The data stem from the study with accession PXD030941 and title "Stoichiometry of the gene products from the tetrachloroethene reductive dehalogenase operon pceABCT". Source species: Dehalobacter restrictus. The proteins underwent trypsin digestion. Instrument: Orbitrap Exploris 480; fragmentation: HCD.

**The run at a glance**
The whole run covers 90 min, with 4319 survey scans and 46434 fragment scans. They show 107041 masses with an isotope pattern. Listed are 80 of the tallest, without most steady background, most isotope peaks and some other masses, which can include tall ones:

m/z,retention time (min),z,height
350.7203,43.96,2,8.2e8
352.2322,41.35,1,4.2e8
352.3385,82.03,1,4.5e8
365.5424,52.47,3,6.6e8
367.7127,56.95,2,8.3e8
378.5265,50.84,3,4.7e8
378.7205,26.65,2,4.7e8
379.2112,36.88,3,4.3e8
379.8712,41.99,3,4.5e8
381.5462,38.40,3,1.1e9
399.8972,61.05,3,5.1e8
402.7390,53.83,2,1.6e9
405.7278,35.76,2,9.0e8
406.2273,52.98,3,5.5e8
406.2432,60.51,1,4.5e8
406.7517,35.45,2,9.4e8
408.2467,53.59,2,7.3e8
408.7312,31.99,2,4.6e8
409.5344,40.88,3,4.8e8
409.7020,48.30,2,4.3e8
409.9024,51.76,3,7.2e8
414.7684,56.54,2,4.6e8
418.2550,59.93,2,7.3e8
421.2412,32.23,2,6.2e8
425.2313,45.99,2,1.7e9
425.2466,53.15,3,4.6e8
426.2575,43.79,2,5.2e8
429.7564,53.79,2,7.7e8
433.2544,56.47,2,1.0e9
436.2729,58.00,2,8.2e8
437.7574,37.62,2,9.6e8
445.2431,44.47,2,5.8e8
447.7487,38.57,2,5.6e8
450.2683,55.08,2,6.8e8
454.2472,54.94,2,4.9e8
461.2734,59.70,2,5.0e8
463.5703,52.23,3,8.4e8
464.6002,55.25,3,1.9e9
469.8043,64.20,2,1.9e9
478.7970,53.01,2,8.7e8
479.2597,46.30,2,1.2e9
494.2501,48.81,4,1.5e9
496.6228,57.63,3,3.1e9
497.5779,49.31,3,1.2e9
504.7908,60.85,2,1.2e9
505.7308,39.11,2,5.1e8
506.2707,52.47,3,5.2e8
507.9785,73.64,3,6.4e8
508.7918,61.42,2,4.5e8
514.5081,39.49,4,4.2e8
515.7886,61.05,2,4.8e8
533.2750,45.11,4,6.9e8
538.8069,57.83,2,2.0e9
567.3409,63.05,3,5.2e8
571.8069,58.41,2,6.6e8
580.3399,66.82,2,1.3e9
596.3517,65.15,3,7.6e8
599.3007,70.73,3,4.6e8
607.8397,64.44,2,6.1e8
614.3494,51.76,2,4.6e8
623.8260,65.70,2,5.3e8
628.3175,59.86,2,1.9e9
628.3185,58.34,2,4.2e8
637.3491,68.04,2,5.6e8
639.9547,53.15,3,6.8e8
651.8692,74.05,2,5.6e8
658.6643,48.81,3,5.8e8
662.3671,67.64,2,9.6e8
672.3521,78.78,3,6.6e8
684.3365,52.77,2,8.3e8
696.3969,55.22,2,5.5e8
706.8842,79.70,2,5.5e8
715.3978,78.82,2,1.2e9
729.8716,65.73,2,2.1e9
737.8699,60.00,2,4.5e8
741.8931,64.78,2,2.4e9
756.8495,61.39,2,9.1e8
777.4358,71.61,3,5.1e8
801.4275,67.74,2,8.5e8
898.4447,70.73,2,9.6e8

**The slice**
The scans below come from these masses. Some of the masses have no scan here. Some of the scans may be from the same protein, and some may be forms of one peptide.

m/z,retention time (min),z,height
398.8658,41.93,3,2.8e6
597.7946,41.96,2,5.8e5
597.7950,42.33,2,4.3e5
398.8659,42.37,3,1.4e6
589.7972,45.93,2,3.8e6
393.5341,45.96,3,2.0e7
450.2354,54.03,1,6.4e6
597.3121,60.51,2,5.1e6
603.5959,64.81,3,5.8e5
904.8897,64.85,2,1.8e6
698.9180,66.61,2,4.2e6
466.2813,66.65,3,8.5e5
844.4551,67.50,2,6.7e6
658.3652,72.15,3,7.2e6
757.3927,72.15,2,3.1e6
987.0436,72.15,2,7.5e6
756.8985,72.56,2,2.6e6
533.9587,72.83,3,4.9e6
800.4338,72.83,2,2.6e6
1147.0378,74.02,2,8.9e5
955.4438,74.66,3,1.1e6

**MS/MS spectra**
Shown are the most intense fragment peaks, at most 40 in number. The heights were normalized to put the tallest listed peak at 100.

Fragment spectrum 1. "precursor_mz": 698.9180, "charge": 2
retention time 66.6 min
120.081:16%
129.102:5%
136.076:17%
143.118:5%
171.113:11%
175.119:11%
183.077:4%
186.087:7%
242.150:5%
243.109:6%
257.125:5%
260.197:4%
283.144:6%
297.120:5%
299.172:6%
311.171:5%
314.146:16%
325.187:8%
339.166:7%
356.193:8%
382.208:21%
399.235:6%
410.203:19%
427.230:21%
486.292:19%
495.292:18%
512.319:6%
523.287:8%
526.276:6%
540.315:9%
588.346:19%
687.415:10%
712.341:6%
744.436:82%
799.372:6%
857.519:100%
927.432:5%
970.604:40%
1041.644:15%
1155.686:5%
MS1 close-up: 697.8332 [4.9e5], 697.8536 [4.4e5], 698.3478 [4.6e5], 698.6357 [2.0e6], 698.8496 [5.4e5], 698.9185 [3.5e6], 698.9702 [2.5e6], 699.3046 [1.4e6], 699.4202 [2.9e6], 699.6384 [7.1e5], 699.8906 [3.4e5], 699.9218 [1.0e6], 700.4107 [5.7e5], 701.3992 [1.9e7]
Match: LGANAILGVSLAAAR
Conf.: high
Annotated peaks: y1+ 175.119 | y6+ 588.346 | y7+ 687.415 | y8+ 744.436 | y9+ 857.519 | y10+ 970.604 | y11+ 1041.644 | y12+ 1155.686 | b2+ 171.113 | b3+ 242.150 | b4+ 356.193 | b5+ 427.230 | b6+ 540.315 | y11-H2O++ 512.319 | b4-NH3+ 339.166 | b5-NH3+ 410.203 | b6-NH3+ 523.287 | a2+ 143.118 | a5+ 399.235 | internal AN 186.087 | internal GAN 243.109 | internal ANA 257.125 | internal NAI 299.172 | internal GANA 314.146

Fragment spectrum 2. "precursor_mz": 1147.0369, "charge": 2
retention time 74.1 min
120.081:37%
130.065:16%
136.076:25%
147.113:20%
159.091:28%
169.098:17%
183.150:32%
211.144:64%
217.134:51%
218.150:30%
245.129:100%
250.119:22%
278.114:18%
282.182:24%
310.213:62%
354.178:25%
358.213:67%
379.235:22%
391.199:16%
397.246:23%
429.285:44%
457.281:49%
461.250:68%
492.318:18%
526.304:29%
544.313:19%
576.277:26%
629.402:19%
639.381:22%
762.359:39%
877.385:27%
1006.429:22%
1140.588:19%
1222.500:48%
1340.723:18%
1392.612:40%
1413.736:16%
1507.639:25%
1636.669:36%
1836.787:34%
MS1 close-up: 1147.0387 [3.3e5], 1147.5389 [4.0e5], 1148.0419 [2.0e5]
Match: FPIVSIEDGLSEEDWDGWAK
Conf.: high
Annotated peaks: y1+ 147.113 | y2+ 218.150 | y4+ 461.250 | y5+ 576.277 | y6+ 762.359 | y7+ 877.385 | y8+ 1006.429 | y10+ 1222.500 | y12+ 1392.612 | y13+ 1507.639 | y14+ 1636.669 | y16+ 1836.787 | b2+ 245.129 | b3+ 358.213 | b4+ 457.281 | b5+ 544.313 | b5-H2O+ 526.304 | b6-H2O+ 639.381 | b11-H2O+ 1140.588 | a2+ 217.134 | a4+ 429.285 | internal PI-CO 183.150 | internal PI 211.144 | internal PIV 310.213 | internal PIVS 397.246 | imm F 120.081 | imm W 159.091

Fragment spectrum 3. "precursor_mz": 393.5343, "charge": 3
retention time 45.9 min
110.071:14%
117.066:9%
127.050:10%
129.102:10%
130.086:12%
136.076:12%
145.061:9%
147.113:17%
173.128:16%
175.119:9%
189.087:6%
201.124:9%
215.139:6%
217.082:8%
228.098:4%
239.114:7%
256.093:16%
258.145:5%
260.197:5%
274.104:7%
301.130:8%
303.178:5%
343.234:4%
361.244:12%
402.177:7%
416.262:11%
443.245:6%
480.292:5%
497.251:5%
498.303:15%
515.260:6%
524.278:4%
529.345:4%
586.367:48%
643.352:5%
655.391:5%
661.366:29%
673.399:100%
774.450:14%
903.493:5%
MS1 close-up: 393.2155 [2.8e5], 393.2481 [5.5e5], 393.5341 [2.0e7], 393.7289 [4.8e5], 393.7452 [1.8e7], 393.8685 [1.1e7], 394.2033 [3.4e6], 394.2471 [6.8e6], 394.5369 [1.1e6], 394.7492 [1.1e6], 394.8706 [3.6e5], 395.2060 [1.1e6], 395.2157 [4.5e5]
Match: MGSEIYHTLK
Conf.: high
Annotated peaks: y1+ 147.113 | y2+ 260.197 | y3+ 361.244 | y4+ 498.303 | y5+ 661.366 | y6+ 774.450 | y7+ 903.493 | y9++ 524.278 | y1-H2O+ 129.102 | y1-NH3+ 130.086 | y3-H2O+ 343.234 | y4-H2O+ 480.292 | y5-H2O+ 643.352 | y7-H2O++ 443.245 | internal GSE-H2O 256.093 | internal GSE 274.104 | internal YHT 402.177 | internal IYHT 515.260 | imm H 110.071 | imm Y 136.076

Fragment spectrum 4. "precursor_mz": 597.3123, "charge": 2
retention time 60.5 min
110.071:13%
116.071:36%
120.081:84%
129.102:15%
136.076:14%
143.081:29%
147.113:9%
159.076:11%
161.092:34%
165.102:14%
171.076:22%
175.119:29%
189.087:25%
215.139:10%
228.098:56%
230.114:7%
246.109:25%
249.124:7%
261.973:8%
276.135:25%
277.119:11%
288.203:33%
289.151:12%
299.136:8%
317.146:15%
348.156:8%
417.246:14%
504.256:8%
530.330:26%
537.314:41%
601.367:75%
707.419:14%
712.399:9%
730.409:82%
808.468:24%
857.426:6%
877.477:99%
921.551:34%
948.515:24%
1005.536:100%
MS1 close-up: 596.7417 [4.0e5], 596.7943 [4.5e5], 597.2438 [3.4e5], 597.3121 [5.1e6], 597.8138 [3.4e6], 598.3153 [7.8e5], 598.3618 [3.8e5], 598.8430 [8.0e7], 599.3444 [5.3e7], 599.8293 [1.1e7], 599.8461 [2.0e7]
Match: STGAFEALELR
Conf.: high
Annotated peaks: y1+ 175.119 | y2+ 288.203 | y3+ 417.246 | y4+ 530.330 | y5+ 601.367 | y6+ 730.409 | y7+ 877.477 | y8+ 948.515 | y9+ 1005.536 | b2+ 189.087 | b3+ 246.109 | b4+ 317.146 | y6-H2O+ 712.399 | b2-H2O+ 171.076 | b3-H2O+ 228.098 | b4-H2O+ 299.136 | a2+ 161.092 | a4+ 289.151 | internal TG 159.076 | internal TGA 230.114 | internal FE-CO 249.124 | internal GAF 276.135 | internal FE 277.119 | internal AFE 348.156 | imm F 120.081

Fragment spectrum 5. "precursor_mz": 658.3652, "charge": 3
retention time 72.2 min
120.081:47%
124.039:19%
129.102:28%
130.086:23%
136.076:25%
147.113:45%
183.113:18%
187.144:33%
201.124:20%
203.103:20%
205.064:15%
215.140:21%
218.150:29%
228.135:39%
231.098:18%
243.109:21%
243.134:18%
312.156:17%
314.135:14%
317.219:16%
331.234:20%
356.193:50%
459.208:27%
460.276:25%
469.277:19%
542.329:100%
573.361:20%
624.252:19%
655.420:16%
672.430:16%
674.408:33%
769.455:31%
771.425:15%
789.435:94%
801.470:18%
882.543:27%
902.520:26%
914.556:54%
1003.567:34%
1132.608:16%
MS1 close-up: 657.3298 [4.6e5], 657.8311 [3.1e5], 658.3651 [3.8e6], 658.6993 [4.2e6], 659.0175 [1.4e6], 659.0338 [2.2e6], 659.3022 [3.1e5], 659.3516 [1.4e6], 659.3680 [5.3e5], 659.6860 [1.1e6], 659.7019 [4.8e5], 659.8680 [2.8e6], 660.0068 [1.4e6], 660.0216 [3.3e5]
Match: LNQIGTLTETLDTIEIAK
Conf.: high
Annotated peaks: y1+ 147.113 | y2+ 218.150 | y3+ 331.234 | y4+ 460.276 | y5+ 573.361 | y6+ 674.408 | y7+ 789.435 | y8+ 902.520 | y9+ 1003.567 | y10+ 1132.608 | b2+ 228.135 | b3+ 356.193 | b4+ 469.277 | y1-H2O+ 129.102 | y1-NH3+ 130.086 | y2-NH3+ 201.124 | y7-H2O+ 771.425 | internal TL-CO 187.144 | internal TL 215.140 | internal TE 231.098 | internal NQ 243.109 | internal IE 243.134 | internal ETLD 459.208
Likely co-fragmented peptide: TTEEYIQEVLNIPQGLK [z=3] - b2+ 203.103 | y3+ 317.219 | y5+ 542.329 | b5+ 624.252 | y7+ 769.455 | y8+ 882.543

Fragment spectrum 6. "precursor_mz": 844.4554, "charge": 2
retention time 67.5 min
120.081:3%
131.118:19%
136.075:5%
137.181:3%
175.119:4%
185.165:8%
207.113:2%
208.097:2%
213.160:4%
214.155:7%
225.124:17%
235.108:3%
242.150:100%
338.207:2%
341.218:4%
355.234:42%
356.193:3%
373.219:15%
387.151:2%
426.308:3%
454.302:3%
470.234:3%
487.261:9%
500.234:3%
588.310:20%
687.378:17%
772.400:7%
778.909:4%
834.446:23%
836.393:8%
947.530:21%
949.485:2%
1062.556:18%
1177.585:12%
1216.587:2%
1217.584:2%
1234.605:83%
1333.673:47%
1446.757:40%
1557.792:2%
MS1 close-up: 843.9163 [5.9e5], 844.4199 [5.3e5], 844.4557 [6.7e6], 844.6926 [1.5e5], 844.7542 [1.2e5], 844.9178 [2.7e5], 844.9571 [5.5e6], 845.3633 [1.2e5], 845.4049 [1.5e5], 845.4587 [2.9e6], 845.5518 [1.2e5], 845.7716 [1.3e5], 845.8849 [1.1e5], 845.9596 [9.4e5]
Match: IQLVGDDLFVTNPTR
Conf.: high
Annotated peaks: y1+ 175.119 | y3+ 373.219 | y4+ 487.261 | y5+ 588.310 | y6+ 687.378 | y7+ 834.446 | y8+ 947.530 | y9+ 1062.556 | y10+ 1177.585 | y11+ 1234.605 | y12+ 1333.673 | y13+ 1446.757 | b2+ 242.150 | b3+ 355.234 | b4+ 454.302 | y3-NH3+ 356.193 | y4-NH3+ 470.234 | y11-H2O+ 1216.587 | y11-NH3+ 1217.584 | y14-NH3+ 1557.792 | y14-H2O++ 778.909 | b2-NH3+ 225.124 | b3-NH3+ 338.207 | a2+ 214.155 | a4+ 426.308 | internal LV-CO 185.165 | internal LV 213.160 | internal QLV 341.218 | internal VGDD 387.151 | imm F 120.081

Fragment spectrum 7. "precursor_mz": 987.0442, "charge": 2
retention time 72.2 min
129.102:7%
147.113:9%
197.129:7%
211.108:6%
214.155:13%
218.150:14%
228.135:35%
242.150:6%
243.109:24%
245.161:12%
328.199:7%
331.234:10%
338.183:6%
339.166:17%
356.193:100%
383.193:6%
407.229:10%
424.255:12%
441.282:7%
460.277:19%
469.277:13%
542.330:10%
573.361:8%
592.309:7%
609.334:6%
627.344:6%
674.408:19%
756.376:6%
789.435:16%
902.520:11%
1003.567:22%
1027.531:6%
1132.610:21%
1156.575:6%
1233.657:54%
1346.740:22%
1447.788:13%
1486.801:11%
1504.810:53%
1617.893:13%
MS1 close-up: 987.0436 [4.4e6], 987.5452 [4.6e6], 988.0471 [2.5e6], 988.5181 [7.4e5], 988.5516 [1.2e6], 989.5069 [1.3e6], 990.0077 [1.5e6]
Same neutral mass as scan 5, at another charge and at about the same time. Recurring here: scan 5's y3+, y4+, y5+, y6+, y7+, y8+, y9+ and y10+.
Match: LNQIGTLTETLDTIEIAK
Conf.: high
Annotated peaks: y1+ 147.113 | y2+ 218.150 | y3+ 331.234 | y4+ 460.277 | y5+ 573.361 | y6+ 674.408 | y7+ 789.435 | y8+ 902.520 | y9+ 1003.567 | y10+ 1132.610 | y11+ 1233.657 | y12+ 1346.740 | y13+ 1447.788 | y14+ 1504.810 | y15+ 1617.893 | b2+ 228.135 | b3+ 356.193 | b4+ 469.277 | b6+ 627.344 | y1-H2O+ 129.102 | y14-H2O+ 1486.801 | b2-NH3+ 211.108 | b3-H2O+ 338.183 | b3-NH3+ 339.166 | b6-H2O+ 609.334 | a3+ 328.199 | a4+ 441.282 | internal QI-CO 214.155 | internal QI 242.150 | internal NQ 243.109

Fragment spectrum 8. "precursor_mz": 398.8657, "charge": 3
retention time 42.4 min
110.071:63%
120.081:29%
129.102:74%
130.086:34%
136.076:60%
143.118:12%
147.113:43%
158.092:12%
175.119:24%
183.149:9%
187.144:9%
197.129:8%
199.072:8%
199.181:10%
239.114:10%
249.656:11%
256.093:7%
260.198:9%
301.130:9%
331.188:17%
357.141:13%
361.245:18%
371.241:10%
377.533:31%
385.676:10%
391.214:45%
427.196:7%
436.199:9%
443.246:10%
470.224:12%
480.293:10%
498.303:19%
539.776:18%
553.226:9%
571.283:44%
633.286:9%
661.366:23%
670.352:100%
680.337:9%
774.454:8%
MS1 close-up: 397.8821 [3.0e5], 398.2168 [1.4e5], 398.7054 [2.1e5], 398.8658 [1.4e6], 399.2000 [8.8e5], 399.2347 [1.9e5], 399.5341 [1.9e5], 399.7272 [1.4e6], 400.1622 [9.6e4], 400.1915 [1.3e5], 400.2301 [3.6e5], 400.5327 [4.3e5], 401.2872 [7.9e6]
Against scan 3, this peptide measures about 15.99 Da heavier. The peaks in common include that scan's y1+, y2+, y3+, y4+, y5+ and y6+.
Match: M[Oxidation]GSEIYHTLK
Conf.: high
Annotated peaks: y1+ 147.113 | y2+ 260.198 | y3+ 361.245 | y4+ 498.303 | y4++ 249.656 | y5+ 661.366 | y5++ 331.188 | y6+ 774.454 | y1-H2O+ 129.102 | y1-NH3+ 130.086 | y4-H2O+ 480.293 | y7-H2O++ 443.246 | b4-CH4SO+ 357.141 | b5-CH4SO+ 470.224 | b6-CH4SO+ 633.286 | precursor-CH4SO+++ 377.533 | imm H 110.071 | imm Y 136.076

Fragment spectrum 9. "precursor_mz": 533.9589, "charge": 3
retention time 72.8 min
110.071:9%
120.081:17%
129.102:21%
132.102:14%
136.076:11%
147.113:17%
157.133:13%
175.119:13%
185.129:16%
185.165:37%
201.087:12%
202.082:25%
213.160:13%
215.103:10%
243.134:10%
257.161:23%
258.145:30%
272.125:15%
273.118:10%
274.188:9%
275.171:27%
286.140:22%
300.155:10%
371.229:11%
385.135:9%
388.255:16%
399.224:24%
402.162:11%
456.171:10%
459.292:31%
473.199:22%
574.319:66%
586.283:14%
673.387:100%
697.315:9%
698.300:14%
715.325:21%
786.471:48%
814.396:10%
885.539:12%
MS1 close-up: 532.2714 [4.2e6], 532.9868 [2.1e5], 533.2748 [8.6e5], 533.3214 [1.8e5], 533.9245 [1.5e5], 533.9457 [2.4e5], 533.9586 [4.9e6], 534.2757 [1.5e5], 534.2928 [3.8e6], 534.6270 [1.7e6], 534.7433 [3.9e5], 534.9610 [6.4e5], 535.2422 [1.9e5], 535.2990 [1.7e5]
Match: SNAEALEVIVDAIQK
Conf.: high
Annotated peaks: y1+ 147.113 | y2+ 275.171 | y3+ 388.255 | y4+ 459.292 | y5+ 574.319 | y6+ 673.387 | y7+ 786.471 | y8+ 885.539 | b2+ 202.082 | b3+ 273.118 | b4+ 402.162 | b5+ 473.199 | b6+ 586.283 | b7+ 715.325 | b8+ 814.396 | y1-H2O+ 129.102 | y2-H2O+ 257.161 | y2-NH3+ 258.145 | y3-NH3+ 371.229 | b4-NH3+ 385.135 | b5-NH3+ 456.171 | b7-H2O+ 697.315 | b7-NH3+ 698.300 | internal AL-CO 157.133 | internal AL 185.129 | internal VI-CO 185.165 | internal AE 201.087 | internal VI 213.160 | internal VD 215.103 | internal LE 243.134 | internal AEA 272.125 | internal VDA 286.140 | internal DAI 300.155 | internal IVDA 399.224

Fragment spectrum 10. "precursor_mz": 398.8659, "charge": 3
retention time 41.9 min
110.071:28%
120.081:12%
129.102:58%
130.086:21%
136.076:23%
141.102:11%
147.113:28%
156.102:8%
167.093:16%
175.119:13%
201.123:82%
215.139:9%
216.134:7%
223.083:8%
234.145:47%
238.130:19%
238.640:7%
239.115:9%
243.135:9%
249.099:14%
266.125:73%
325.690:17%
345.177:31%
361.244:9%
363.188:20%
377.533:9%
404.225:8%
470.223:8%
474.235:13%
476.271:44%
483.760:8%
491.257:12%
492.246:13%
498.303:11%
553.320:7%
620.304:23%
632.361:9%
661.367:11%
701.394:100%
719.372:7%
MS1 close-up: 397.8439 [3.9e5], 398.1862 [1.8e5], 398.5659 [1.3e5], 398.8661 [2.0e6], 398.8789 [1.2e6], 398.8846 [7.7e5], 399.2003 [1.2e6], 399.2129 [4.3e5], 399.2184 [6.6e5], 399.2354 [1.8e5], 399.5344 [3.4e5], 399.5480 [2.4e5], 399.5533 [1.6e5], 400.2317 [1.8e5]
Same precursor as scan 8 and at about the same time. Shared peaks include scan 8's y1+, y3+, y4+ and y5+.
Match: M[Oxidation]GSEIYHTLK
Conf.: fairly high
Annotated peaks: y1+ 147.113 | y3+ 361.244 | y4+ 498.303 | y5+ 661.367 | y1-H2O+ 129.102 | y1-NH3+ 130.086 | b5-CH4SO+ 470.223 | precursor-CH4SO+++ 377.533 | imm H 110.071 | imm Y 136.076
Likely co-fragmented peptide: KFESAGVIESK [z=3] - y2+ 234.145 | y3+ 363.188 | y4+ 476.271 | b4+ 492.246 | b6+ 620.304 | y6+ 632.361 | b7+ 719.372

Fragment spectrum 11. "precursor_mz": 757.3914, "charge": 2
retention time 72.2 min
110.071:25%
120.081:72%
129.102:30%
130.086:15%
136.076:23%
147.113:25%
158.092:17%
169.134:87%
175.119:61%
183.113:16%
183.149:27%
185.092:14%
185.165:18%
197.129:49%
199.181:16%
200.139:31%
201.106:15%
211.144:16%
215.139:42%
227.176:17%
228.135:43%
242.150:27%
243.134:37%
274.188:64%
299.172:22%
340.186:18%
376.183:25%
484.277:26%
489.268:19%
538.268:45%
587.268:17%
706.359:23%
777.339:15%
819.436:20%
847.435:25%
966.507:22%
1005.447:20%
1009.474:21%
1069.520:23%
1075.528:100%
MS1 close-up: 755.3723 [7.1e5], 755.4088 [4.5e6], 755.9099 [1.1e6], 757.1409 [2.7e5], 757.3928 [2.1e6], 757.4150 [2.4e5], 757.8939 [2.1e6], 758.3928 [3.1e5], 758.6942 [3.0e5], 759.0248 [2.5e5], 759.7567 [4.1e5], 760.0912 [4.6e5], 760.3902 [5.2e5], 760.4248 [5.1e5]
Match: ELPVPMMNILN[Deamidated]GGK
Conf.: fairly high
Annotated peaks: y1+ 147.113 | y4+ 376.183 | y5+ 489.268 | y8+ 847.435 | y10+ 1075.528 | y10++ 538.268 | b2+ 243.134 | b3+ 340.186 | y1-H2O+ 129.102 | y1-NH3+ 130.086 | a2+ 215.139 | internal PMMNI 587.268

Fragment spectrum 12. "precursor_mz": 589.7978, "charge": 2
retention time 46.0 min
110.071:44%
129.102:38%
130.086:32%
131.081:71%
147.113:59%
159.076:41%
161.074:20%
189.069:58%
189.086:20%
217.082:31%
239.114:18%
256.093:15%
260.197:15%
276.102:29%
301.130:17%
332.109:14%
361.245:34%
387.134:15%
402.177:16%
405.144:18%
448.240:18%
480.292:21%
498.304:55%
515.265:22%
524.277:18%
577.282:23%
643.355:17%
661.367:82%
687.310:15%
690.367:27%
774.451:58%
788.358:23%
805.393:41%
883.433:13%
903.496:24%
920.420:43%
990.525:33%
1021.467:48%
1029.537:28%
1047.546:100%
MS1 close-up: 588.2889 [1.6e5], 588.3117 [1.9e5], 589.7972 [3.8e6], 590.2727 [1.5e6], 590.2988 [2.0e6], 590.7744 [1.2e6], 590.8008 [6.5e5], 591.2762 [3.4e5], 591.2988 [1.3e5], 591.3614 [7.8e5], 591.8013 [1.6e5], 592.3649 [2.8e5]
The same neutral mass as scan 3, at another charge and at about the same time. Shared peaks include that scan's y1+, y2+, y3+, y4+, y5+, y6+, y7+ and y9++.
Match: MGSEIYHTLK
Conf.: high
Annotated peaks: y1+ 147.113 | y2+ 260.197 | y3+ 361.245 | y4+ 498.304 | y5+ 661.367 | y6+ 774.451 | y7+ 903.496 | y8+ 990.525 | y9+ 1047.546 | y9++ 524.277 | b2+ 189.069 | b3+ 276.102 | b4+ 405.144 | y1-H2O+ 129.102 | y1-NH3+ 130.086 | y4-H2O+ 480.292 | y5-H2O+ 643.355 | y9-H2O+ 1029.537 | b4-H2O+ 387.134 | a2+ 161.074 | internal SE-CO 189.086 | internal SE 217.082 | internal HT 239.114 | internal YH 301.130 | internal YHT 402.177 | internal IYHT 515.265 | imm H 110.071
Likely co-fragmented peptide: SATDDLEDSVK [z=2] - b2+ 159.076 | y4+ 448.240 | y5+ 577.282 | y6+ 690.367 | y7+ 805.393 | y8+ 920.420 | y9+ 1021.467

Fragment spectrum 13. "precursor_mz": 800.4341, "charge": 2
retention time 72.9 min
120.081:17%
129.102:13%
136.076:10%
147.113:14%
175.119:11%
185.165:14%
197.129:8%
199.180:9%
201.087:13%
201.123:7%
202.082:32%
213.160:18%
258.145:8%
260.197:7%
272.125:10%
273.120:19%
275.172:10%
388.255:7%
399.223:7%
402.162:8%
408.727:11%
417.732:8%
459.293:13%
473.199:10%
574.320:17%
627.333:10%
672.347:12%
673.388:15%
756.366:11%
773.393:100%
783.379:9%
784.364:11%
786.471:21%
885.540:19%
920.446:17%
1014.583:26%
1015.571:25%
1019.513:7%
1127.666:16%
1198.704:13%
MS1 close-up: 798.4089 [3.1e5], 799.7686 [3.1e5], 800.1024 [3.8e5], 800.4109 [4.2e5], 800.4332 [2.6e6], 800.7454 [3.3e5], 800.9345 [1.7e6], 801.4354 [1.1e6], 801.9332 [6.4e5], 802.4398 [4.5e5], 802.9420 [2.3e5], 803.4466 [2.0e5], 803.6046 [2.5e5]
Same neutral mass as scan 9, in a different charge state and at about the same time. The peaks in common include that scan's y1+, y2+, y3+, y4+, y5+, y6+, y7+ and y8+.
Match: SNAEALEVIVDAIQK
Conf.: high
Annotated peaks: y1+ 147.113 | y2+ 275.172 | y3+ 388.255 | y4+ 459.293 | y5+ 574.320 | y6+ 673.388 | y7+ 786.471 | y8+ 885.540 | y9+ 1014.583 | y10+ 1127.666 | y11+ 1198.704 | b2+ 202.082 | b3+ 273.120 | b4+ 402.162 | b5+ 473.199 | y1-H2O+ 129.102 | y2-NH3+ 258.145 | internal VI-CO 185.165 | internal AE 201.087 | internal VI 213.160 | internal AEA 272.125 | internal IVDA 399.223

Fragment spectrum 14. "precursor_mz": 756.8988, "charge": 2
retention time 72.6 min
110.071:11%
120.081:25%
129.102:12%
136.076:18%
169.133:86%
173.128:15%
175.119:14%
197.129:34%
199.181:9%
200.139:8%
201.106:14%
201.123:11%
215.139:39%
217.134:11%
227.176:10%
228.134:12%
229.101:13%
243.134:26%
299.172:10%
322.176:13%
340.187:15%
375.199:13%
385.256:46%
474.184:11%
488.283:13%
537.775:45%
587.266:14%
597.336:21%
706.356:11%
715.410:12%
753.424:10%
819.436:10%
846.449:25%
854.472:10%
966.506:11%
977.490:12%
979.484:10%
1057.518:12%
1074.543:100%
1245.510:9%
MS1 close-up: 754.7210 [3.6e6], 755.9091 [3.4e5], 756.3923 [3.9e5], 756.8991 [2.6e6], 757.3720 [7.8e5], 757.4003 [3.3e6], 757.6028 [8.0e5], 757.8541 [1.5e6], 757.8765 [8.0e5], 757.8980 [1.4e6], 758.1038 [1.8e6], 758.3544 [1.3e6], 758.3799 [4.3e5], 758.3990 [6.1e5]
Against scan 11, this peptide measures about 0.99 Da lighter. Shared peaks include that scan's b2+ and b3+. Shifted by that mass, divided by the ion's charge: scan 11's y4+ to 375.199, y5+ to 488.283, y8+ to 846.449, y10+ to 1074.543, y10++ to 537.775.
Match: ELPVPMMNILNGGK
Conf.: high
Annotated peaks: y4+ 375.199 | y5+ 488.283 | y7+ 715.410 | y8+ 846.449 | y9+ 977.490 | y10+ 1074.543 | y10++ 537.775 | b2+ 243.134 | b3+ 340.187 | y1-H2O+ 129.102 | y10-NH3+ 1057.518 | b3-H2O+ 322.176 | a2+ 215.139 | internal PV-CO 169.133 | internal PV 197.129 | internal IL-CO 199.181 | internal NI-CO 200.139 | internal PM-CO 201.106 | internal IL 227.176 | internal NI 228.134 | internal PM 229.101 | internal PMMN 474.184 | internal PMMNI 587.266

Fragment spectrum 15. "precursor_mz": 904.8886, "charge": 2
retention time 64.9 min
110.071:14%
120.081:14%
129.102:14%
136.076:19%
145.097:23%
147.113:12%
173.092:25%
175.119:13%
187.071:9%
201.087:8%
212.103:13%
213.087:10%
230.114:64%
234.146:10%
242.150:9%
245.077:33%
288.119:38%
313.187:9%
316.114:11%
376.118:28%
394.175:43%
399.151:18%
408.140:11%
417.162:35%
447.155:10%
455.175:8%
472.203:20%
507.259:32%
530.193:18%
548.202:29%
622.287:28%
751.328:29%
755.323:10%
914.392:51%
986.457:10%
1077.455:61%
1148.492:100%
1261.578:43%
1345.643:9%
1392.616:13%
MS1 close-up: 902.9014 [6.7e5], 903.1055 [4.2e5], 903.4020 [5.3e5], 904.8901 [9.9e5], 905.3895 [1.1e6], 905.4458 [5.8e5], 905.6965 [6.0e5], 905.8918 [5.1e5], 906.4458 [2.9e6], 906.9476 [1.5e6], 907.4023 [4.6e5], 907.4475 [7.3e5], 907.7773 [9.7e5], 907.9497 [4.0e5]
Match: TADEMIAYYEDLC[Carbamidomethyl]SK
Conf.: high
Annotated peaks: y1+ 147.113 | y2+ 234.146 | y3+ 394.175 | y4+ 507.259 | y5+ 622.287 | y6+ 751.328 | y7+ 914.392 | y8+ 1077.455 | y9+ 1148.492 | y10+ 1261.578 | y11+ 1392.616 | b2+ 173.092 | b3+ 288.119 | b4+ 417.162 | b5+ 548.202 | y1-H2O+ 129.102 | b4-H2O+ 399.151 | b5-H2O+ 530.193 | a2+ 145.097 | internal AD 187.071 | internal DE 245.077 | internal ADE 316.114 | internal DEM 376.118 | internal YED 408.140 | internal ADEM 447.155 | imm Y 136.076

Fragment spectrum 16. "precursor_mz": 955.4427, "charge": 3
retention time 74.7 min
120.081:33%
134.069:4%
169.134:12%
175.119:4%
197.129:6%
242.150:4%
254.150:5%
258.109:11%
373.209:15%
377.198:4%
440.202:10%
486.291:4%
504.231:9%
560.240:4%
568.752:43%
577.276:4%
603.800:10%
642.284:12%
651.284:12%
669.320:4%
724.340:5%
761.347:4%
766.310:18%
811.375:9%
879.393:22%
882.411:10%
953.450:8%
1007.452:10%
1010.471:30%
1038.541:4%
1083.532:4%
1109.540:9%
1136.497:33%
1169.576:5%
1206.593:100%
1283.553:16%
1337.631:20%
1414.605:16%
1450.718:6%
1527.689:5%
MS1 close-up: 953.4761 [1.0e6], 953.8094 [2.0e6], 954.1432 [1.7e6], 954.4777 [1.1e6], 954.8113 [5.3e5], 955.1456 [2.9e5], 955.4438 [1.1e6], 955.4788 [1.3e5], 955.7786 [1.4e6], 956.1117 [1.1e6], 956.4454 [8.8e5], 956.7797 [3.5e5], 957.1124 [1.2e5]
Match: HADNNVDIQEFMIMPVGAASFAEAMR
Conf.: high
Annotated peaks: y1+ 175.119 | y3+ 377.198 | y5+ 577.276 | y6+ 724.340 | y7+ 811.375 | y8+ 882.411 | y9+ 953.450 | y10+ 1010.471 | y11+ 1109.540 | y12+ 1206.593 | y12++ 603.800 | y13+ 1337.631 | y13++ 669.320 | y14+ 1450.718 | b6+ 651.284 | b7+ 766.310 | b8+ 879.393 | b8++ 440.202 | b9+ 1007.452 | b9++ 504.231 | b10+ 1136.497 | b10++ 568.752 | b11+ 1283.553 | b11++ 642.284 | b12+ 1414.605 | b13+ 1527.689 | internal PV-CO 169.134 | internal PV 197.129 | internal IQ 242.150 | internal PVG 254.150 | internal QE 258.109 | imm F 120.081

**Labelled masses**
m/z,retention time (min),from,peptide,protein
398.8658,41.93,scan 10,M[Oxidation]GSEIYHTLK,eno
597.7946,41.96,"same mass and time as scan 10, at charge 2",M[Oxidation]GSEIYHTLK,eno
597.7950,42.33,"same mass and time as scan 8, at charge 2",M[Oxidation]GSEIYHTLK,eno
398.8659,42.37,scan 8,M[Oxidation]GSEIYHTLK,eno
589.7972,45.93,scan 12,MGSEIYHTLK,eno
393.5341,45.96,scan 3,MGSEIYHTLK,eno
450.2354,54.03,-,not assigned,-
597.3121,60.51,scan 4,STGAFEALELR,eno
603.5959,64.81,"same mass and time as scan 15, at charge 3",TADEMIAYYEDLC[Carbamidomethyl]SK,eno
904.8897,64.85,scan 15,TADEMIAYYEDLC[Carbamidomethyl]SK,eno
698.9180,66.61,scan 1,LGANAILGVSLAAAR,eno
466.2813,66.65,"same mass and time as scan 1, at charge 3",LGANAILGVSLAAAR,eno
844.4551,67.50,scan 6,IQLVGDDLFVTNPTR,eno
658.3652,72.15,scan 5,LNQIGTLTETLDTIEIAK,eno
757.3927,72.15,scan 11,ELPVPMMNILN[Deamidated]GGK,eno
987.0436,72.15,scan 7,LNQIGTLTETLDTIEIAK,eno
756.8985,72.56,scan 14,ELPVPMMNILNGGK,eno
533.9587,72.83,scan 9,SNAEALEVIVDAIQK,eno
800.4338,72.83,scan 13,SNAEALEVIVDAIQK,eno
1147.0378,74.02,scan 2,FPIVSIEDGLSEEDWDGWAK,eno
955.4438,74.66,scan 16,HADNNVDIQEFMIMPVGAASFAEAMR,eno

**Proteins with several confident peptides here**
- Scans 1, 2, 3, 4, 5, 6, 7, 8, 9, 10, 11, 12, 13, 14, 15 and 16: 10 peptides of Enolase (eno, A0A857DMN4). These scans cover residues 42-52, 106-120, 141-190, 214-228, 264-298, 307-321 and 338-355 of its 424 residues.